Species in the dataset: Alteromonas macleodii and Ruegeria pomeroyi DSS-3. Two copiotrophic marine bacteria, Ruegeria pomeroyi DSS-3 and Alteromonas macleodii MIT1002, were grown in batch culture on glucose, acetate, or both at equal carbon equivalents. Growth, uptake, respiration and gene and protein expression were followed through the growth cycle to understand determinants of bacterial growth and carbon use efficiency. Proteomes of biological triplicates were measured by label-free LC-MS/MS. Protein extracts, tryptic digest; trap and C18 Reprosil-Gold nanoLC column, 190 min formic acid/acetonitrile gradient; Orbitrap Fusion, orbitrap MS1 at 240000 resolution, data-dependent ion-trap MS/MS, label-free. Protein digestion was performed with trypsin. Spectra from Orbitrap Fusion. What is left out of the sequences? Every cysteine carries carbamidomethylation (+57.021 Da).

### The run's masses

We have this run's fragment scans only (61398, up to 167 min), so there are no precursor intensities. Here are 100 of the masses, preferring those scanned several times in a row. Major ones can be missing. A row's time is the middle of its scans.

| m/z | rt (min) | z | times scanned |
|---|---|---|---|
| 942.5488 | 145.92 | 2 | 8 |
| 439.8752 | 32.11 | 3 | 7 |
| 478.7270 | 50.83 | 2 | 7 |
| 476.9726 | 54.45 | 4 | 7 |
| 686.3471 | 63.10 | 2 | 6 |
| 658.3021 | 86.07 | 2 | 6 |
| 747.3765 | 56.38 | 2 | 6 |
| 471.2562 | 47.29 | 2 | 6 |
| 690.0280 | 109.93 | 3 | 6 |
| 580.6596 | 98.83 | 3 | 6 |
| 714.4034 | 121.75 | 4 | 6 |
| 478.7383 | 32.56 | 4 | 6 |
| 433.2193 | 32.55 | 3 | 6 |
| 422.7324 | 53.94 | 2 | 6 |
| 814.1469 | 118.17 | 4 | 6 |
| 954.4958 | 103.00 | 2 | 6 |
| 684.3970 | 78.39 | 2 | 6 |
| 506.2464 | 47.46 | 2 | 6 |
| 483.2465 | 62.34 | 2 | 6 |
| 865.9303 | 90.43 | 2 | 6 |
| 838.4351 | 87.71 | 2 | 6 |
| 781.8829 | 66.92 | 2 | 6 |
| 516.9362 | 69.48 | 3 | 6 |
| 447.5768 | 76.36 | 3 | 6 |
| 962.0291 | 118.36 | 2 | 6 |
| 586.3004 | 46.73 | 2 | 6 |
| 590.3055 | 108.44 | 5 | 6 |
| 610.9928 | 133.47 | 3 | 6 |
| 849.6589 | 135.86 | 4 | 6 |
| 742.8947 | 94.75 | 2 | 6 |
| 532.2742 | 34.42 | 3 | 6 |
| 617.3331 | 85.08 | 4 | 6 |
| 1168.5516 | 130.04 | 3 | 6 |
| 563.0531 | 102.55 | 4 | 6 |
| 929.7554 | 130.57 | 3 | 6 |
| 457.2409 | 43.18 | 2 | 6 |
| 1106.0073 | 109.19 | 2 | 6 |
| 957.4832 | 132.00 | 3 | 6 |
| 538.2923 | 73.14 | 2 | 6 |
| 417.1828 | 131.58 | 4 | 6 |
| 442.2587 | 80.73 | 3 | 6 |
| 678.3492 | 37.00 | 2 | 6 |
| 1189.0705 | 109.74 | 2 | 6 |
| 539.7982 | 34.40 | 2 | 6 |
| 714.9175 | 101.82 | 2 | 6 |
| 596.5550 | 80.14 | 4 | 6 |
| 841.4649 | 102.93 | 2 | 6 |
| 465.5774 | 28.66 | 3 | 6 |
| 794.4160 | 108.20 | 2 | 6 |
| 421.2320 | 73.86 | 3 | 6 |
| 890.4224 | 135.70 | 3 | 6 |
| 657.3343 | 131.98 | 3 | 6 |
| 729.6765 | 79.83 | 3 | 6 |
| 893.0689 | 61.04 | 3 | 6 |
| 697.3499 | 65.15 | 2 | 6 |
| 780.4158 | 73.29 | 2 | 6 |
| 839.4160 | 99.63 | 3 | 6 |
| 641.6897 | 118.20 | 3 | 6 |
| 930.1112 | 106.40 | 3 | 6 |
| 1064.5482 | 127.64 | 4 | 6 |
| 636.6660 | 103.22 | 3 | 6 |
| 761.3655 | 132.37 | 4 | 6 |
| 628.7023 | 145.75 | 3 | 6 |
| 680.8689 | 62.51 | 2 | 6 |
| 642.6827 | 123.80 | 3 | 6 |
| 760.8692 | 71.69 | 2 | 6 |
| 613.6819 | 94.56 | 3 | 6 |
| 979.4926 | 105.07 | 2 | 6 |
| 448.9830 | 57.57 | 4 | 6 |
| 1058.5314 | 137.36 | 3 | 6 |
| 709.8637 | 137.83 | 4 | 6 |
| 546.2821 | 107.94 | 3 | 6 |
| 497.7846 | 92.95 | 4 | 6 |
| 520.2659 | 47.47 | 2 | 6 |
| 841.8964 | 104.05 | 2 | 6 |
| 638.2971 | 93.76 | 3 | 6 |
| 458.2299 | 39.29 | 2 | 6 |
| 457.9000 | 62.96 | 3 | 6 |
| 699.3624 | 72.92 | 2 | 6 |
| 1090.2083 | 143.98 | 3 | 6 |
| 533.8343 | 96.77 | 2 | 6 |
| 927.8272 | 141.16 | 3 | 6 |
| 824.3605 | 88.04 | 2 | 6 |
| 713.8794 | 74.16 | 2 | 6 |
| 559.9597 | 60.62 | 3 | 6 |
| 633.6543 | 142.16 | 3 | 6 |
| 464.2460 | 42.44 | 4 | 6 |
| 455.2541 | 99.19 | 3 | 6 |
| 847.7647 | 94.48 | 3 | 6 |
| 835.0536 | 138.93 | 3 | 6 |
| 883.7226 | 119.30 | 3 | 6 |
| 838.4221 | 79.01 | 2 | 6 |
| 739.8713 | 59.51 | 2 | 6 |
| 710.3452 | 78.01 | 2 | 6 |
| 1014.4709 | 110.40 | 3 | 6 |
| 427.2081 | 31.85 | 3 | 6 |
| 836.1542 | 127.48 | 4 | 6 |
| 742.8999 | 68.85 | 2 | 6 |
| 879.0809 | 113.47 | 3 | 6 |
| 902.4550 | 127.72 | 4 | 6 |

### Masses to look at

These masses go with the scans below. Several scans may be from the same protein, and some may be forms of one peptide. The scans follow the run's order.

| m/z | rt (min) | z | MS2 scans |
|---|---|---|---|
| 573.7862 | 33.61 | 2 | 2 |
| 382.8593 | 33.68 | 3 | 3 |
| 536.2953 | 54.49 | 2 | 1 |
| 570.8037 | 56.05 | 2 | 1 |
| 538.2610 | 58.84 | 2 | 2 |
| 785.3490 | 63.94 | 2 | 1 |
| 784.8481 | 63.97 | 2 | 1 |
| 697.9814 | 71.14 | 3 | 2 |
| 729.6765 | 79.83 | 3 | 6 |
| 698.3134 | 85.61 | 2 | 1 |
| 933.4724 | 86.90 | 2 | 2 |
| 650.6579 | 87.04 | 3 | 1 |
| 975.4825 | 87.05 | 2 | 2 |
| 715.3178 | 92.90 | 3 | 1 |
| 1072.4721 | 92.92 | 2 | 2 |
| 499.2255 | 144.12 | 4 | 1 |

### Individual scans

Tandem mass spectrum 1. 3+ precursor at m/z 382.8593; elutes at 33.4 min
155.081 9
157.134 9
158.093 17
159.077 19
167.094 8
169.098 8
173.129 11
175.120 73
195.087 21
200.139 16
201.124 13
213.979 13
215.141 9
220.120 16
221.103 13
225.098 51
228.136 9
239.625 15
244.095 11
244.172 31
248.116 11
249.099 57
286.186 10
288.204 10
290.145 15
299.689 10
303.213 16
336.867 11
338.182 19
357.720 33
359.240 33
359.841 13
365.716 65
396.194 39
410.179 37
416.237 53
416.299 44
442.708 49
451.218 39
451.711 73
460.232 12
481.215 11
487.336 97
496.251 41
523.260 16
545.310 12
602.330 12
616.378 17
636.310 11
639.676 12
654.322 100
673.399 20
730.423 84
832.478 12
Peaks accounted for:
- 158.093: y1-NH3
- 175.120: y1
- 200.139: a3
- 220.120: y3++
- 228.136: b3
- 239.625: y4-H2O++
- 290.145: y5-H2O++
- 338.182: y2
- 396.194: y7++
- 451.218: y8-H2O++
- 451.711: y8-NH3++
- 496.251: y4
- 636.310: y6-H2O
- 654.322: y6
Suggested sequence: GGLQHGTGTYR
Reliability: 99%

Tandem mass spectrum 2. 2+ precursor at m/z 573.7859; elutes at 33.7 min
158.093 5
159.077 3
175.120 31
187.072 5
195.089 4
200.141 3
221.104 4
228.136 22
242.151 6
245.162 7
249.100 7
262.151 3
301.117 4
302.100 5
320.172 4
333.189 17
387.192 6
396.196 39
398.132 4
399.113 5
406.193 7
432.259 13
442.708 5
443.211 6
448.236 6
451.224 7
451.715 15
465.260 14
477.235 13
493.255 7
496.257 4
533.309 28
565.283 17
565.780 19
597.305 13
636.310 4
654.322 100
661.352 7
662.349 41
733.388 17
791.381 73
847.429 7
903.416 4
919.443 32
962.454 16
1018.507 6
The same neutral mass as scan 1, in a different charge state and at about the same time. The peaks in common include that scan's b3, y1, y4, y6 and y7++.
Peaks accounted for:
- 158.093: y1-NH3
- 159.077: int(GT)
- 175.120: y1
- 195.089: int(HG)
- 200.141: a3
- 228.136: b3
- 242.151: int(LQ)
- 320.172: y2-H2O
- 387.192: y7-H2O++
- 396.196: y7++
- 451.224: y8-H2O++
- 451.715: y8-NH3++
- 465.260: a5
- 493.255: b5
- 496.257: y4
- 565.283: parent-NH3++
- 565.780: parent-NH3++ M+1
- 597.305: y5
- 636.310: y6-H2O
- 654.322: y6
- 791.381: y7
- 919.443: y8
Suggested sequence: GGLQHGTGTYR
Reliability: 99%
Apparently also in the isolation window: ADDNAETVASR, charge 2, m/z 574.76; its peaks: b2 187.072, y2 262.151, b3 302.100, y3 333.189, y4 432.259, y5 533.309, y6 662.349, y7 733.388, y8 847.429, y9 962.454

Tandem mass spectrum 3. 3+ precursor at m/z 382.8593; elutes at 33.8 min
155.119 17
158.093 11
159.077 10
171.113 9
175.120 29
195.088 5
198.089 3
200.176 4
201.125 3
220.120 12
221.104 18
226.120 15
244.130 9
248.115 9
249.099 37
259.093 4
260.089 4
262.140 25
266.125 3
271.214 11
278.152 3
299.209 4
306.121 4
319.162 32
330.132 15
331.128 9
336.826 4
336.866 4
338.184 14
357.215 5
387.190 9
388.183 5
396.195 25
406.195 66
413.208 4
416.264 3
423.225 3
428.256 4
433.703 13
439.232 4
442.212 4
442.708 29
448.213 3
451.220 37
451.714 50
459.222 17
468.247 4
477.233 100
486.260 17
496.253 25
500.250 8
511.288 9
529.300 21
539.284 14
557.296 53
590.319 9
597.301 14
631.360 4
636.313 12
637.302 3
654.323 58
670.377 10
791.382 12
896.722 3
Same precursor as scan 1 and at about the same time. The peaks in common include that scan's y1, y2, y3++, y4, y6 and y7++.
Peaks accounted for:
- 158.093: y1-NH3
- 175.120: y1
- 220.120: y3++
- 338.184: y2
- 387.190: y7-H2O++
- 396.195: y7++
- 439.232: y3
- 451.220: y8-H2O++
- 451.714: y8-NH3++
- 496.253: y4
- 597.301: y5
- 636.313: y6-H2O
- 637.302: y6-NH3
- 654.323: y6
- 791.382: y7
Suggested sequence: GGLQHGTGTYR
Reliability: 99%

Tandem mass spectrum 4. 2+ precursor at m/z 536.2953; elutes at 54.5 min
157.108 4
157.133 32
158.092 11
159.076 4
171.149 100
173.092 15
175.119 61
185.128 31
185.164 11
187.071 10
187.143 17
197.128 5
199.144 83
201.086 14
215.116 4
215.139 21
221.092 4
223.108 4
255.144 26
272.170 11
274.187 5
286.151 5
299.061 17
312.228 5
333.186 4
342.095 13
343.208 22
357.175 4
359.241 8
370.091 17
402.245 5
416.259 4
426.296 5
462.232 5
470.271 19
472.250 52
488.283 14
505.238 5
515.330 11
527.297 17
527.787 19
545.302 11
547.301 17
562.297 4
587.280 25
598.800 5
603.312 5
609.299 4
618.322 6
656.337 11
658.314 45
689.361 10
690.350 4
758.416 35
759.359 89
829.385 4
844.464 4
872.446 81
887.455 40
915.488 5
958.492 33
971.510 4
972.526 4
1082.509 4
Peaks accounted for:
- 157.108: y1-H2O
- 157.133: a2
- 158.092: y1-NH3
- 175.119: y1
- 185.128: b2
- 274.187: y2
- 357.175: int(GGEI)
- 402.245: y3
- 515.330: y4
- 758.416: y7
- 887.455: y8
- 958.492: y9
Suggested sequence: IAEGGEIQVR
Reliability: 90%
Apparently also in the isolation window: VVITADEAPR, charge 2, m/z 535.79; its peaks: b2 199.144, y2 272.170, b3 312.228, y3 343.208, y4 472.250, y5 587.280, y6 658.314, y7 759.359, y8 872.446, y9 971.510

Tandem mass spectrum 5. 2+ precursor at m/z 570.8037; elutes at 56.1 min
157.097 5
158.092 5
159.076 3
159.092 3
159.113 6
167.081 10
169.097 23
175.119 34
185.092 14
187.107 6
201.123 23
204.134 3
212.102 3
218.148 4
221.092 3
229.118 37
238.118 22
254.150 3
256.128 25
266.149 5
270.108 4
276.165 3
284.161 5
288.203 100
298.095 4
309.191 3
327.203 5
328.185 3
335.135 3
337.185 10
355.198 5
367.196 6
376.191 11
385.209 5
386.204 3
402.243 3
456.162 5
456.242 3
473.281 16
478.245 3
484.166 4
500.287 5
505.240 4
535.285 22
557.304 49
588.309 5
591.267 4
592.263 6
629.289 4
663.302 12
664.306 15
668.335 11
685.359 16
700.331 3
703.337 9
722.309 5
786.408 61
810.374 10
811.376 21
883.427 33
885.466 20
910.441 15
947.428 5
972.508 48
Peaks accounted for:
- 157.097: int(PS-CO)
- 158.092: y1-NH3
- 159.113: int(SV-CO)
- 167.081: int(PS-H2O)
- 169.097: b2
- 175.119: y1
- 185.092: int(PS)
- 187.107: int(SV)
- 201.123: int(VT)
- 238.118: b3-H2O
- 256.128: b3
- 266.149: int(PSV-H2O)
- 270.108: int(GPD)
- 284.161: int(PSV)
- 288.203: y2
- 327.203: a4
- 337.185: b4-H2O
- 355.198: b4
- 385.209: int(PSVT)
- 386.204: y3-NH3
- 456.242: b5
- 478.245: y9-NH3++
- 500.287: y4
- 535.285: y10++
- 557.304: y5
- 668.335: y6-NH3
- 685.359: y6
- 786.408: y7
- 885.466: y8
- 972.508: y9
Suggested sequence: APSVTQGPDLR
Reliability: 99%
Apparently also in the isolation window: VEVFASEGSGR, charge 2, m/z 569.28; its peaks: b2 229.118, b3 328.185, y4 376.191, y6 592.263, y7 663.302, y8 810.374

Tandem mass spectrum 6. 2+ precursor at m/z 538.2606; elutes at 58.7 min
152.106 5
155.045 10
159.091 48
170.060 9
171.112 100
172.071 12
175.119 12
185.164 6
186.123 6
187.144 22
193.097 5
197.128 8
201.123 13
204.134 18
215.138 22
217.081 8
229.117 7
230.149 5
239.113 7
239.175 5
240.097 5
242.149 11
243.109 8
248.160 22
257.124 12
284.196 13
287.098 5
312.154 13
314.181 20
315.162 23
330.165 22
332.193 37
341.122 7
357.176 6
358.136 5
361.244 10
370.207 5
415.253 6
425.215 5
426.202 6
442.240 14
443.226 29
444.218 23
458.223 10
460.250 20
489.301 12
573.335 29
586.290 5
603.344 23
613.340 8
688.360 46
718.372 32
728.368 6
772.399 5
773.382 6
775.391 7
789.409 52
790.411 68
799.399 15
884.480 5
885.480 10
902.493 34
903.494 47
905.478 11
Peaks accounted for:
- 155.045: b2-NH3
- 159.091: imm(W)
- 172.071: b2
- 230.149: y2-H2O
- 248.160: y2
- 341.122: b3-NH3
- 361.244: y3
- 415.253: y4-NH3
- 444.218: y8-NH3++
- 489.301: y5
- 603.344: y6
- 718.372: y7
Suggested sequence: GNWDNGALTK
Reliability: 99%
Apparently also in the isolation window: AVLTDIQQGK, charge 2, m/z 536.80; its peaks: b2 171.112, y2 204.134, b3 284.196, y3 332.193, y4 460.250, y5 573.335, y6 688.360, y7 789.409, y8 902.493

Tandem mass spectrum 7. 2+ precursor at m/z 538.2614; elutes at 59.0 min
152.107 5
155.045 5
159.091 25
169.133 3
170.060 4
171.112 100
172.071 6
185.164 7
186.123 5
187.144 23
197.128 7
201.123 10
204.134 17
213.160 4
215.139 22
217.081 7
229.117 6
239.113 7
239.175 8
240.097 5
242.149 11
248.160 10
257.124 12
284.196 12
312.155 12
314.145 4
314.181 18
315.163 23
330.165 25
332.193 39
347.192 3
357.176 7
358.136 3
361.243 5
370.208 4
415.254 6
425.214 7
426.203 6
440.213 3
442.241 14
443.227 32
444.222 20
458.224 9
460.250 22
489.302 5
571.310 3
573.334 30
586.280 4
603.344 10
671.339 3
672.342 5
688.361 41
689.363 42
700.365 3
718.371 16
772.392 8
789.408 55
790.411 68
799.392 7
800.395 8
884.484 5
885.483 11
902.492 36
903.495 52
Same precursor as scan 6 and at about the same time. Shared peaks include that scan's b2, y2, y3, y5, y6 and y7.
Peaks accounted for:
- 155.045: b2-NH3
- 159.091: imm(W)
- 172.071: b2
- 248.160: y2
- 361.243: y3
- 415.254: y4-NH3
- 489.302: y5
- 603.344: y6
- 700.365: y7-H2O
- 718.371: y7
Suggested sequence: GNWDNGALTK
Reliability: 90%
Apparently also in the isolation window: AVLTDIQQGK, charge 2, m/z 536.80; its peaks: b2 171.112, y2 204.134, b3 284.196, y3 332.193, y4 460.250, y5 573.334, y6 688.361, y7 789.408, y8 902.492

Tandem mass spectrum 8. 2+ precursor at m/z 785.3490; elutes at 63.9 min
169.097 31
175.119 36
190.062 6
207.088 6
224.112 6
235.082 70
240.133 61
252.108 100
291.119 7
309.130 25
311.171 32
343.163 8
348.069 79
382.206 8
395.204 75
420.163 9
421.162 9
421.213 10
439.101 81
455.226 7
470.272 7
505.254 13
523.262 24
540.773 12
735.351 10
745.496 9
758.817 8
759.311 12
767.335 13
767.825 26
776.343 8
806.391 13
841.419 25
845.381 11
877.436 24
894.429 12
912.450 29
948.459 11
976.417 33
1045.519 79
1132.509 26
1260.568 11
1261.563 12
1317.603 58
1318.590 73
Peaks accounted for:
- 175.119: y1
- 224.112: a2
- 235.082: b2-NH3
- 252.108: b2
- 291.119: b3-H2O
- 309.130: b3
- 395.204: y3
- 420.163: b4-NH3
- 776.343: parent-NH3++
- 845.381: y7
- 976.417: y8
- 1132.509: y10
- 1260.568: y11
- 1261.563: y11 M+1
- 1317.603: y12
Suggested sequence: NHGQGVMTYADGYR picked at isotope +1
Reliability: 99%

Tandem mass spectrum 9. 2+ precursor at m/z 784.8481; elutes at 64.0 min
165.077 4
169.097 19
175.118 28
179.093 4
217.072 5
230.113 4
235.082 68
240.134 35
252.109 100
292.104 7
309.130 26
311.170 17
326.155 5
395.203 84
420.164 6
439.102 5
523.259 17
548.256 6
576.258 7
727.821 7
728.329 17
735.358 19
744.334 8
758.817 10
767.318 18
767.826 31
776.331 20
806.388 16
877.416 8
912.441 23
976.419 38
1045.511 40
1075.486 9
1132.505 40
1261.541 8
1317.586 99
Peaks accounted for:
- 175.118: y1
- 235.082: b2-NH3
- 252.109: b2
- 292.104: b3-NH3
- 309.130: b3
- 395.203: y3
- 420.164: b4-NH3
- 727.821: y13++
- 744.334: y6
- 776.331: parent-NH3++
- 976.419: y8
- 1075.486: y9
- 1132.505: y10
- 1317.586: y12
Suggested sequence: NHGQGVMTYADGYR
Reliability: 99%

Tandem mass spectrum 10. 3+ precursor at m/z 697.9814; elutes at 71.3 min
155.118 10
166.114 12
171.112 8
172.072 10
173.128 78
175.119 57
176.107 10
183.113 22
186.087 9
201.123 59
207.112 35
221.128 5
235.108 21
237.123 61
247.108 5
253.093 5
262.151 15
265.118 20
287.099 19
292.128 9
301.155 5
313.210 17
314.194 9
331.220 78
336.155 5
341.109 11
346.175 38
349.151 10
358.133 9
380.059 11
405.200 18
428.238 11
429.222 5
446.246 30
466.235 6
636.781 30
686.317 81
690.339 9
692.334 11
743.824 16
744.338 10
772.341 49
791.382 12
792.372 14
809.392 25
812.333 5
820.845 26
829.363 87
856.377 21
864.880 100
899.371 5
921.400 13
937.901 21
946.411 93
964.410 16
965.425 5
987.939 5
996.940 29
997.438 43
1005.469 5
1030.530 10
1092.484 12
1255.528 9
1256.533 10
Peaks accounted for:
- 166.114: y2++
- 172.072: int(NG)
- 173.128: a2
- 175.119: y1
- 183.113: b2-H2O
- 186.087: int(AN)
- 201.123: b2
- 207.112: int(YA-CO)
- 235.108: int(YA)
- 237.123: int(TY-CO)
- 247.108: int(TY-H2O)
- 265.118: int(TY)
- 287.099: int(NGD)
- 292.128: int(YQ)
- 313.210: y2-H2O
- 314.194: y2-NH3
- 331.220: y2
- 336.155: int(TYA)
- 346.175: b3-H2O
- 349.151: int(YAN)
- 358.133: int(ANGD)
- 405.200: y6++
- 428.238: y3-H2O
- 429.222: y3-NH3
- 446.246: y3
- 636.781: y10++
- 686.317: y11++
- 743.824: y12++
- 772.341: y13++
- 791.382: y6-H2O
- 809.392: y6
- 820.845: y14-NH3++
- 829.363: y14++
- 864.880: y15++
- 937.901: y16-NH3++
- 946.411: y16++
- 964.410: y8-NH3
- 987.939: y17-H2O++
- 996.940: y17++
- 997.438: y17++ M+1
- 1255.528: y10-NH3
- 1256.533: y10-NH3 M+1
Suggested sequence: VTYANGDVYQGDFTDDRR
Reliability: 99%

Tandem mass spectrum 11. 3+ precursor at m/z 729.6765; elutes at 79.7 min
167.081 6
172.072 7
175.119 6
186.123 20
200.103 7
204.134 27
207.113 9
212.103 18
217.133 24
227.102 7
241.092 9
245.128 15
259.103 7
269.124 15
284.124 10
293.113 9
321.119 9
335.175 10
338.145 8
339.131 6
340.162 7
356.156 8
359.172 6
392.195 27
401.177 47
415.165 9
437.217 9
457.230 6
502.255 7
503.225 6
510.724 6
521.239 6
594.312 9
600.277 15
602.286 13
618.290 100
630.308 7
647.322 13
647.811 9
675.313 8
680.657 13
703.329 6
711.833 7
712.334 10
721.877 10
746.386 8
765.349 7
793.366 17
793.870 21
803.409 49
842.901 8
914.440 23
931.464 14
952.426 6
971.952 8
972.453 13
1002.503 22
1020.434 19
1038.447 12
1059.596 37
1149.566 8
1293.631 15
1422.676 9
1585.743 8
Peaks accounted for:
- 172.072: int(NG)
- 186.123: y2-H2O
- 200.103: int(AQ)
- 204.134: y2
- 212.103: int(PN)
- 217.133: a2
- 227.102: int(PE)
- 241.092: int(NGS-H2O)
- 245.128: b2
- 259.103: int(NGS)
- 269.124: int(PNG)
- 284.124: int(PEG)
- 293.113: int(YE)
- 335.175: y3
- 356.156: int(PNGS)
- 359.172: b3
- 392.195: y4
- 415.165: int(PEGM)
- 457.230: y9-H2O++
- 503.225: b5
- 521.239: y5
- 600.277: y6-H2O
- 602.286: b6
- 618.290: y6
- 647.322: y13++
- 680.657: y20+++
- 703.329: y14-NH3++
- 711.833: y14++
- 712.334: y14++ M+1
- 746.386: y7
- 765.349: b7
- 793.366: y15++
- 793.870: y15++ M+1
- 803.409: y8
- 842.901: y16++
- 914.440: y9-NH3
- 931.464: y9
- 971.952: y19++
- 972.453: y19++ M+1
- 1002.503: y10
- 1020.434: b10-H2O
- 1038.447: b10
- 1149.566: y11
- 1293.631: y13
- 1422.676: y14
- 1585.743: y15
Suggested sequence: FPNGSVYEGSFAQGKPEGMGK
Reliability: 99%

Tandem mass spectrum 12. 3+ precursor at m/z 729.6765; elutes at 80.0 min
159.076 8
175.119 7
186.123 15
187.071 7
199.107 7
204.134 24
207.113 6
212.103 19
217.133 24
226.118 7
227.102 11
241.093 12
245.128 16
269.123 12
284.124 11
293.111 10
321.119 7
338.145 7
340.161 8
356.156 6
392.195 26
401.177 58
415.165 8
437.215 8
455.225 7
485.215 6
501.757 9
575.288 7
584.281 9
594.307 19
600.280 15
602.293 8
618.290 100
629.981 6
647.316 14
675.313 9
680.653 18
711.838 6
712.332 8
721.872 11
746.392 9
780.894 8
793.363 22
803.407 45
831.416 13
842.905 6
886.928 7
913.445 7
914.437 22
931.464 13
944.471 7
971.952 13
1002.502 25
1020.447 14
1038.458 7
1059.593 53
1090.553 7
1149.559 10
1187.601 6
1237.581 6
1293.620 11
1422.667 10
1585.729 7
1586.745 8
The same precursor as scan 11 and at about the same time. Recurring here: scan 11's y13++, y14, y14++, y15, y15++, y16++, y19++ and y20+++.
Peaks accounted for:
- 159.076: int(EG-CO)
- 186.123: y2-H2O
- 187.071: int(EG)
- 199.107: int(PE-CO)
- 204.134: y2
- 212.103: int(PN)
- 217.133: a2
- 227.102: int(PE)
- 245.128: b2
- 269.123: int(PNG)
- 284.124: int(PEG)
- 293.111: int(YE)
- 356.156: int(PNGS)
- 392.195: y4
- 415.165: int(PEGM)
- 455.225: int(PNGSV)
- 485.215: b5-H2O
- 501.757: y10++
- 575.288: y11++
- 584.281: b6-H2O
- 600.280: y6-H2O
- 602.293: b6
- 618.290: y6
- 647.316: y13++
- 680.653: y20+++
- 711.838: y14++
- 746.392: y7
- 793.363: y15++
- 803.407: y8
- 842.905: y16++
- 914.437: y9-NH3
- 931.464: y9
- 971.952: y19++
- 1002.502: y10
- 1020.447: b10-H2O
- 1038.458: b10
- 1293.620: y13
- 1422.667: y14
- 1585.729: y15
- 1586.745: y15 M+1
Suggested sequence: FPNGSVYEGSFAQGKPEGMGK
Reliability: 99%

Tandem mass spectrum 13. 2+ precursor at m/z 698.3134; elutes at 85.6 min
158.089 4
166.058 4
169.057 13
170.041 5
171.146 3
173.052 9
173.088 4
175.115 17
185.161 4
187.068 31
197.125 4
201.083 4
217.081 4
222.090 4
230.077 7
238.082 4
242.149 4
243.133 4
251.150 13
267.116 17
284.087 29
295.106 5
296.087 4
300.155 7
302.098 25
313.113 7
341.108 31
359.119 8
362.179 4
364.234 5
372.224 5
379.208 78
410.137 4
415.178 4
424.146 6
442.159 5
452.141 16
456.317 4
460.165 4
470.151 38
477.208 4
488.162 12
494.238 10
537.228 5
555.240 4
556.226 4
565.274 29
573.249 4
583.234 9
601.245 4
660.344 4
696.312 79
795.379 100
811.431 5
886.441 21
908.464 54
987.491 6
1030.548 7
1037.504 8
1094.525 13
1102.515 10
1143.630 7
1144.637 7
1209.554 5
Peaks accounted for:
- 230.077: int(GDG)
- 243.133: int(EI)
- 284.087: b3-H2O
- 300.155: int(GEI)
- 302.098: b3
- 341.108: b4-H2O
- 359.119: b4
- 362.179: y3-NH3
- 379.208: y3
- 415.178: int(DGEI)
- 460.165: a5
- 470.151: b5-H2O
- 477.208: y4-NH3
- 488.162: b5
- 494.238: y4
- 565.274: y5
- 573.249: a6
- 583.234: b6-H2O
- 601.245: b6
- 696.312: y6
- 795.379: y7
- 908.464: y8
- 1037.504: y9
- 1094.525: y10
- 1209.554: y11
Suggested sequence: EGDGEIVMADGFR
Reliability: 99%
Apparently also in the isolation window: MYDTPEWEAVR, charge 2, m/z 698.81; its peaks: b3 410.137, y5 660.344, y7 886.441, y8 987.491, y9 1102.515

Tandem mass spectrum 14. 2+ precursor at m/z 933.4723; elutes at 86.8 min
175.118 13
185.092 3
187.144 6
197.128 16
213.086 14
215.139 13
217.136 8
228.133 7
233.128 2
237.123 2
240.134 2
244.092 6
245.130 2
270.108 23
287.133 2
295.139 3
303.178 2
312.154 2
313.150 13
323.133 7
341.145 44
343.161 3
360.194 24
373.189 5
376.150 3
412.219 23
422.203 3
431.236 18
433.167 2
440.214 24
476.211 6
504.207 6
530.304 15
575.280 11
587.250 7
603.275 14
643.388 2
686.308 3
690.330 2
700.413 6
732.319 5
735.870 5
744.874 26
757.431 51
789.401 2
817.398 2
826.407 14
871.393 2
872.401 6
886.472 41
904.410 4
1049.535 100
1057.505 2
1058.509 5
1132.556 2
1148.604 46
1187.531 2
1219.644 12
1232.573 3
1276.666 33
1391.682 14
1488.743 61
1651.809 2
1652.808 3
Peaks accounted for:
- 175.118: y1
- 185.092: int(PD-CO)
- 187.144: a2
- 197.128: b2-H2O
- 213.086: int(PD)
- 215.139: b2
- 228.133: int(GAV)
- 244.092: int(DGA)
- 270.108: int(PDG)
- 303.178: y2
- 341.145: int(PDGA)
- 343.161: int(DGAV)
- 360.194: y3
- 376.150: int(YPD)
- 431.236: y4
- 440.214: int(PDGAV)
- 530.304: y5
- 603.275: int(PDGAVY)
- 643.388: y6
- 700.413: y7
- 735.870: y15-H2O++
- 744.874: y15++
- 757.431: y8
- 826.407: y16++
- 886.472: y9
- 1049.535: y10
- 1148.604: y11
- 1219.644: y12
- 1276.666: y13
- 1391.682: y14
- 1488.743: y15
- 1651.809: y16
- 1652.808: y16 M+1
Suggested sequence: ITYPDGAVYEGGIVAGQR
Reliability: 99%

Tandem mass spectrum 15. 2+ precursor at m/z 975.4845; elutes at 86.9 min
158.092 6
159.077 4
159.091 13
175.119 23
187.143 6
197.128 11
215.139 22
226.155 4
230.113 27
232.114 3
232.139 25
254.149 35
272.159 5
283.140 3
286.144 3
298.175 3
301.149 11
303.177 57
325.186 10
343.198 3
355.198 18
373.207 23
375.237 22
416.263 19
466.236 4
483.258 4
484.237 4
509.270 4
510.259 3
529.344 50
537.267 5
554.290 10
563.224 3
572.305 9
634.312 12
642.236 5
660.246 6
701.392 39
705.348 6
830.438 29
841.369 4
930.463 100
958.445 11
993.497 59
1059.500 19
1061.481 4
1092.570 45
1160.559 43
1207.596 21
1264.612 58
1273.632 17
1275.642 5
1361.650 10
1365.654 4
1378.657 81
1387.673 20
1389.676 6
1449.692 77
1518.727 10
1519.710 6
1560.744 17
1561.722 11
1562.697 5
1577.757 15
Peaks accounted for:
- 158.092: y1-NH3
- 159.077: b2
- 175.119: y1
- 187.143: int(TL-CO)
- 197.128: int(TL-H2O)
- 215.139: int(TL)
- 230.113: int(TQ)
- 232.139: y2
- 254.149: b3-H2O
- 272.159: b3
- 283.140: int(TQA-H2O)
- 301.149: int(TQA)
- 303.177: y3
- 325.186: int(LTQ-H2O)
- 343.198: int(LTQ)
- 355.198: b4-H2O
- 373.207: b4
- 416.263: y4
- 483.258: b5-H2O
- 484.237: b5-NH3
- 529.344: y5
- 554.290: b6-H2O
- 572.305: b6
- 701.392: y7
- 830.438: y8
- 841.369: b9-NH3
- 993.497: y9
- 1092.570: y10
- 1207.596: y11
- 1264.612: y12
- 1378.657: y13
- 1449.692: y14
- 1560.744: y15-NH3
- 1577.757: y15
Suggested sequence: GTLTQANGDVYEGDLIAGR
Reliability: 99%
Apparently also in the isolation window: WSGTMNLTEPQAGSDLSR, charge 2, m/z 975.45; its peaks: y3 375.237, b5 563.224, y6 634.312, y7 705.348, y9 930.463, y10 1059.500, y11 1160.559, y12 1273.632, y13 1387.673, y14 1518.727

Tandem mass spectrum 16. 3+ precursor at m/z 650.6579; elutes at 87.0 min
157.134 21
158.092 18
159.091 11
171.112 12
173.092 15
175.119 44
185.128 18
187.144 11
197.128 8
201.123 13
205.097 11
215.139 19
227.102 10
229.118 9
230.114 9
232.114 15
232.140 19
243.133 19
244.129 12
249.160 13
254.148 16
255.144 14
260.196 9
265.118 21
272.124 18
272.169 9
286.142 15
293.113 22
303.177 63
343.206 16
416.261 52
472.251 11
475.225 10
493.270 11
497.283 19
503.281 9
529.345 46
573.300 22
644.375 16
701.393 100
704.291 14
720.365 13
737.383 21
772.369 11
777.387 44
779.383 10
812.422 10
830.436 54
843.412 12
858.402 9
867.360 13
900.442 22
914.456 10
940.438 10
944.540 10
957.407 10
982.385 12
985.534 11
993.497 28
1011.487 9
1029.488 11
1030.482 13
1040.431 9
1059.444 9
Same neutral mass as scan 15, in a different charge state and at about the same time. Shared peaks include scan 15's y1, y2, y3, y4, y5, y7, y8 and y9.
Peaks accounted for:
- 157.134: int(IA-CO)
- 158.092: y1-NH3
- 175.119: y1
- 185.128: int(IA)
- 187.144: int(TL-CO)
- 197.128: int(TL-H2O)
- 201.123: int(DL-CO)
- 215.139: int(TL)
- 229.118: int(DL)
- 230.114: int(TQ)
- 232.140: y2
- 254.148: b3-H2O
- 265.118: int(YE-CO)
- 272.124: int(GDV)
- 293.113: int(YE)
- 303.177: y3
- 416.261: y4
- 529.345: y5
- 644.375: y6
- 701.393: y7
- 812.422: y8-H2O
- 830.436: y8
- 858.402: b9
- 940.438: b10-NH3
- 993.497: y9
Suggested sequence: GTLTQANGDVYEGDLIAGR
Reliability: 99%
Apparently also in the isolation window: CVWHTSGETLGFTEAPR, charge 3, m/z 649.97; its peaks: y2 272.169, y3 343.206, y4 472.251, y5 573.300, y6 720.365, y7 777.387

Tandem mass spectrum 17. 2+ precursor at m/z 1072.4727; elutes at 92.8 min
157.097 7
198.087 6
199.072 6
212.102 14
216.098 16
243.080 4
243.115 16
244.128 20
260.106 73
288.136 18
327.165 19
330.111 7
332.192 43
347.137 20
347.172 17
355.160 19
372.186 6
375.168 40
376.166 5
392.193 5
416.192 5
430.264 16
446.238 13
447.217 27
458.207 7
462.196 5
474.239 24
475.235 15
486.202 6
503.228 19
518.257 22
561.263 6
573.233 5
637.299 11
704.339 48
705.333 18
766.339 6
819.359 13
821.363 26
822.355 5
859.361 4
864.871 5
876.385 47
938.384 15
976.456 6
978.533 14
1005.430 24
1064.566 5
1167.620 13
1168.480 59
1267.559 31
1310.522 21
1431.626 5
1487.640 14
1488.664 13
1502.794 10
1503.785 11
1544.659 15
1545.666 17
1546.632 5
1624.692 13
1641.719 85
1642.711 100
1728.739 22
Peaks accounted for:
- 157.097: b2
- 198.087: int(QS-H2O)
- 212.102: int(PGG)
- 216.098: int(QS)
- 260.106: int(MQ)
- 288.136: b3
- 332.192: y3
- 347.137: int(MQS)
- 375.168: int(PGGY)
- 416.192: b4
- 447.217: y4
- 475.235: a5
- 486.202: b5-NH3
- 503.228: b5
- 518.257: y5
- 637.299: int(PGGYVY)
- 704.339: y6
- 819.359: y7
- 821.363: y15++
- 859.361: b9-H2O
- 864.871: y16++
- 876.385: y8
- 976.456: b10
- 1005.430: y9
- 1168.480: y10
- 1267.559: y11
- 1487.640: y13
- 1544.659: y14
- 1545.666: y14 M+1
- 1624.692: y15-NH3
- 1641.719: y15
- 1642.711: y15 M+1
- 1728.739: y16
Suggested sequence: GVMQSPGGYVYEGDWADGQK
Reliability: 99%

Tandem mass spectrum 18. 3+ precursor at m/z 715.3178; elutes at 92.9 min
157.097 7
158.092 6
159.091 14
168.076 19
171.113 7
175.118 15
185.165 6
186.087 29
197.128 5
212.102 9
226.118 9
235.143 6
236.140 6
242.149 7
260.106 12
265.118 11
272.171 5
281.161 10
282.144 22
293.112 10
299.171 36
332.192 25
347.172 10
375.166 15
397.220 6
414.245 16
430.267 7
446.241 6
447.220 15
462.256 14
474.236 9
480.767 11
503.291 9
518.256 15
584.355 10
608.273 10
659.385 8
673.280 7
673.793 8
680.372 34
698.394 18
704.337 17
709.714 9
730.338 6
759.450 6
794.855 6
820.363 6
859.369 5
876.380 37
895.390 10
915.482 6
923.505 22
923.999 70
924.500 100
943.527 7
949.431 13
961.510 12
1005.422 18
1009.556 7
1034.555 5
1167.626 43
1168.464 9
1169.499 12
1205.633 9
Same neutral mass as scan 17, at another charge and at about the same time. The peaks in common include that scan's b2, y3, y4, y5, y6, y8 and y9.
Peaks accounted for:
- 157.097: b2
- 159.091: imm(W)
- 332.192: y3
- 447.220: y4
- 518.256: y5
- 704.337: y6
- 859.369: b9-H2O
- 876.380: y8
- 1005.422: y9
Suggested sequence: GVMQSPGGYVYEGDWADGQK
Reliability: 90%

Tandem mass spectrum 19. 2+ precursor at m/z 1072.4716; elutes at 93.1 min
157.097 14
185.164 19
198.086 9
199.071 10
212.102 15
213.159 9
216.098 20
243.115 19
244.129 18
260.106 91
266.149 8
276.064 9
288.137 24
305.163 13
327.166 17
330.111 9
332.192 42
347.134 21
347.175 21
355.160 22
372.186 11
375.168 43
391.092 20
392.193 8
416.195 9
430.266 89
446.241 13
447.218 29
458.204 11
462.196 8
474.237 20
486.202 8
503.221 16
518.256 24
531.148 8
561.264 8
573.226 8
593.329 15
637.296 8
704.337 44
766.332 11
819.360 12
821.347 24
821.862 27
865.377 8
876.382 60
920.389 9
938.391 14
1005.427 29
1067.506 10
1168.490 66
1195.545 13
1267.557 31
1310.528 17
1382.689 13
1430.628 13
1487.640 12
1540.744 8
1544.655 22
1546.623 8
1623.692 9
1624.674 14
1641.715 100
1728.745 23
The same precursor as scan 17 and at about the same time. The peaks in common include scan 17's y8, y9, y10, y11, y13, y14, y15 and y16.
Peaks accounted for:
- 157.097: b2
- 198.086: int(QS-H2O)
- 212.102: int(PGG)
- 216.098: int(QS)
- 260.106: int(MQ)
- 288.137: b3
- 332.192: y3
- 375.168: int(PGGY)
- 416.195: b4
- 447.218: y4
- 486.202: b5-NH3
- 518.256: y5
- 637.296: int(PGGYVY)
- 704.337: y6
- 819.360: y7
- 876.382: y8
- 920.389: y17-NH3++
- 1005.427: y9
- 1168.490: y10
- 1267.557: y11
- 1430.628: y12
- 1487.640: y13
- 1544.655: y14
- 1623.692: y15-H2O
- 1624.674: y15-NH3
- 1641.715: y15
- 1728.745: y16
Suggested sequence: GVMQSPGGYVYEGDWADGQK
Reliability: 99%

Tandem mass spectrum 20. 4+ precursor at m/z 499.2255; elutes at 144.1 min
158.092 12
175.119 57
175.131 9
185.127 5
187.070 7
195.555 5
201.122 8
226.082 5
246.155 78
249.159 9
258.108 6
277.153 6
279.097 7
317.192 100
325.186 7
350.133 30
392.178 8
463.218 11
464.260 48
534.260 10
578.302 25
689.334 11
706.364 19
Peaks accounted for: none
Suggested sequence: no peptide assigned

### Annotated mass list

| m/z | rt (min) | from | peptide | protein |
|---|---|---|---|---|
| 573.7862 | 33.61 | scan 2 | GGLQHGTGTYR | MORN repeat protein (Q5LWB7) |
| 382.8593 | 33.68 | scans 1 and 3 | GGLQHGTGTYR | MORN repeat protein (Q5LWB7) |
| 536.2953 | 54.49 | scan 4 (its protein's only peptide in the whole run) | IAEGGEIQVR | AMP-binding enzyme (Q5LSC1) (rests on one peptide) |
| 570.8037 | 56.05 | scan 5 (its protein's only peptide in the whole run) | APSVTQGPDLR | Glyoxalase-like domain-containing protein (Q5LPP1) (rests on one peptide) |
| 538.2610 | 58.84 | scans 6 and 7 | GNWDNGALTK | MORN repeat protein (Q5LWB7) |
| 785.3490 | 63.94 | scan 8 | NHGQGVMTYADGYR picked at isotope +1 | MORN repeat protein (Q5LWB7) |
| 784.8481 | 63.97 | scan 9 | NHGQGVMTYADGYR | MORN repeat protein (Q5LWB7) |
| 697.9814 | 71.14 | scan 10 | VTYANGDVYQGDFTDDRR | MORN repeat protein (Q5LWB7) |
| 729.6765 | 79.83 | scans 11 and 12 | FPNGSVYEGSFAQGKPEGMGK | MORN repeat protein (Q5LWB7) |
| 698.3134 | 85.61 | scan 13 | EGDGEIVMADGFR | MORN repeat protein (Q5LWB7) |
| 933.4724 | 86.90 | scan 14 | ITYPDGAVYEGGIVAGQR | MORN repeat protein (Q5LWB7) |
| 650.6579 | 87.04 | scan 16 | GTLTQANGDVYEGDLIAGR | MORN repeat protein (Q5LWB7) |
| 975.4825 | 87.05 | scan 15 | GTLTQANGDVYEGDLIAGR | MORN repeat protein (Q5LWB7) |
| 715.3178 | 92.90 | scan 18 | GVMQSPGGYVYEGDWADGQK | MORN repeat protein (Q5LWB7) |
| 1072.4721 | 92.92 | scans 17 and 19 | GVMQSPGGYVYEGDWADGQK | MORN repeat protein (Q5LWB7) |
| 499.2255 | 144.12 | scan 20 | not assigned | - |

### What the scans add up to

- Scans 1, 2, 3, 6, 7, 8, 9, 10, 11, 12, 13, 14, 15, 16, 17, 18 and 19: 9 peptides of MORN repeat protein (SPO0425, Q5LWB7). These scans cover residues 44-54, 78-98, 143-162, 168-185, 212-230, 237-254, 346-359, 393-405 and 454-463 of its 470 residues.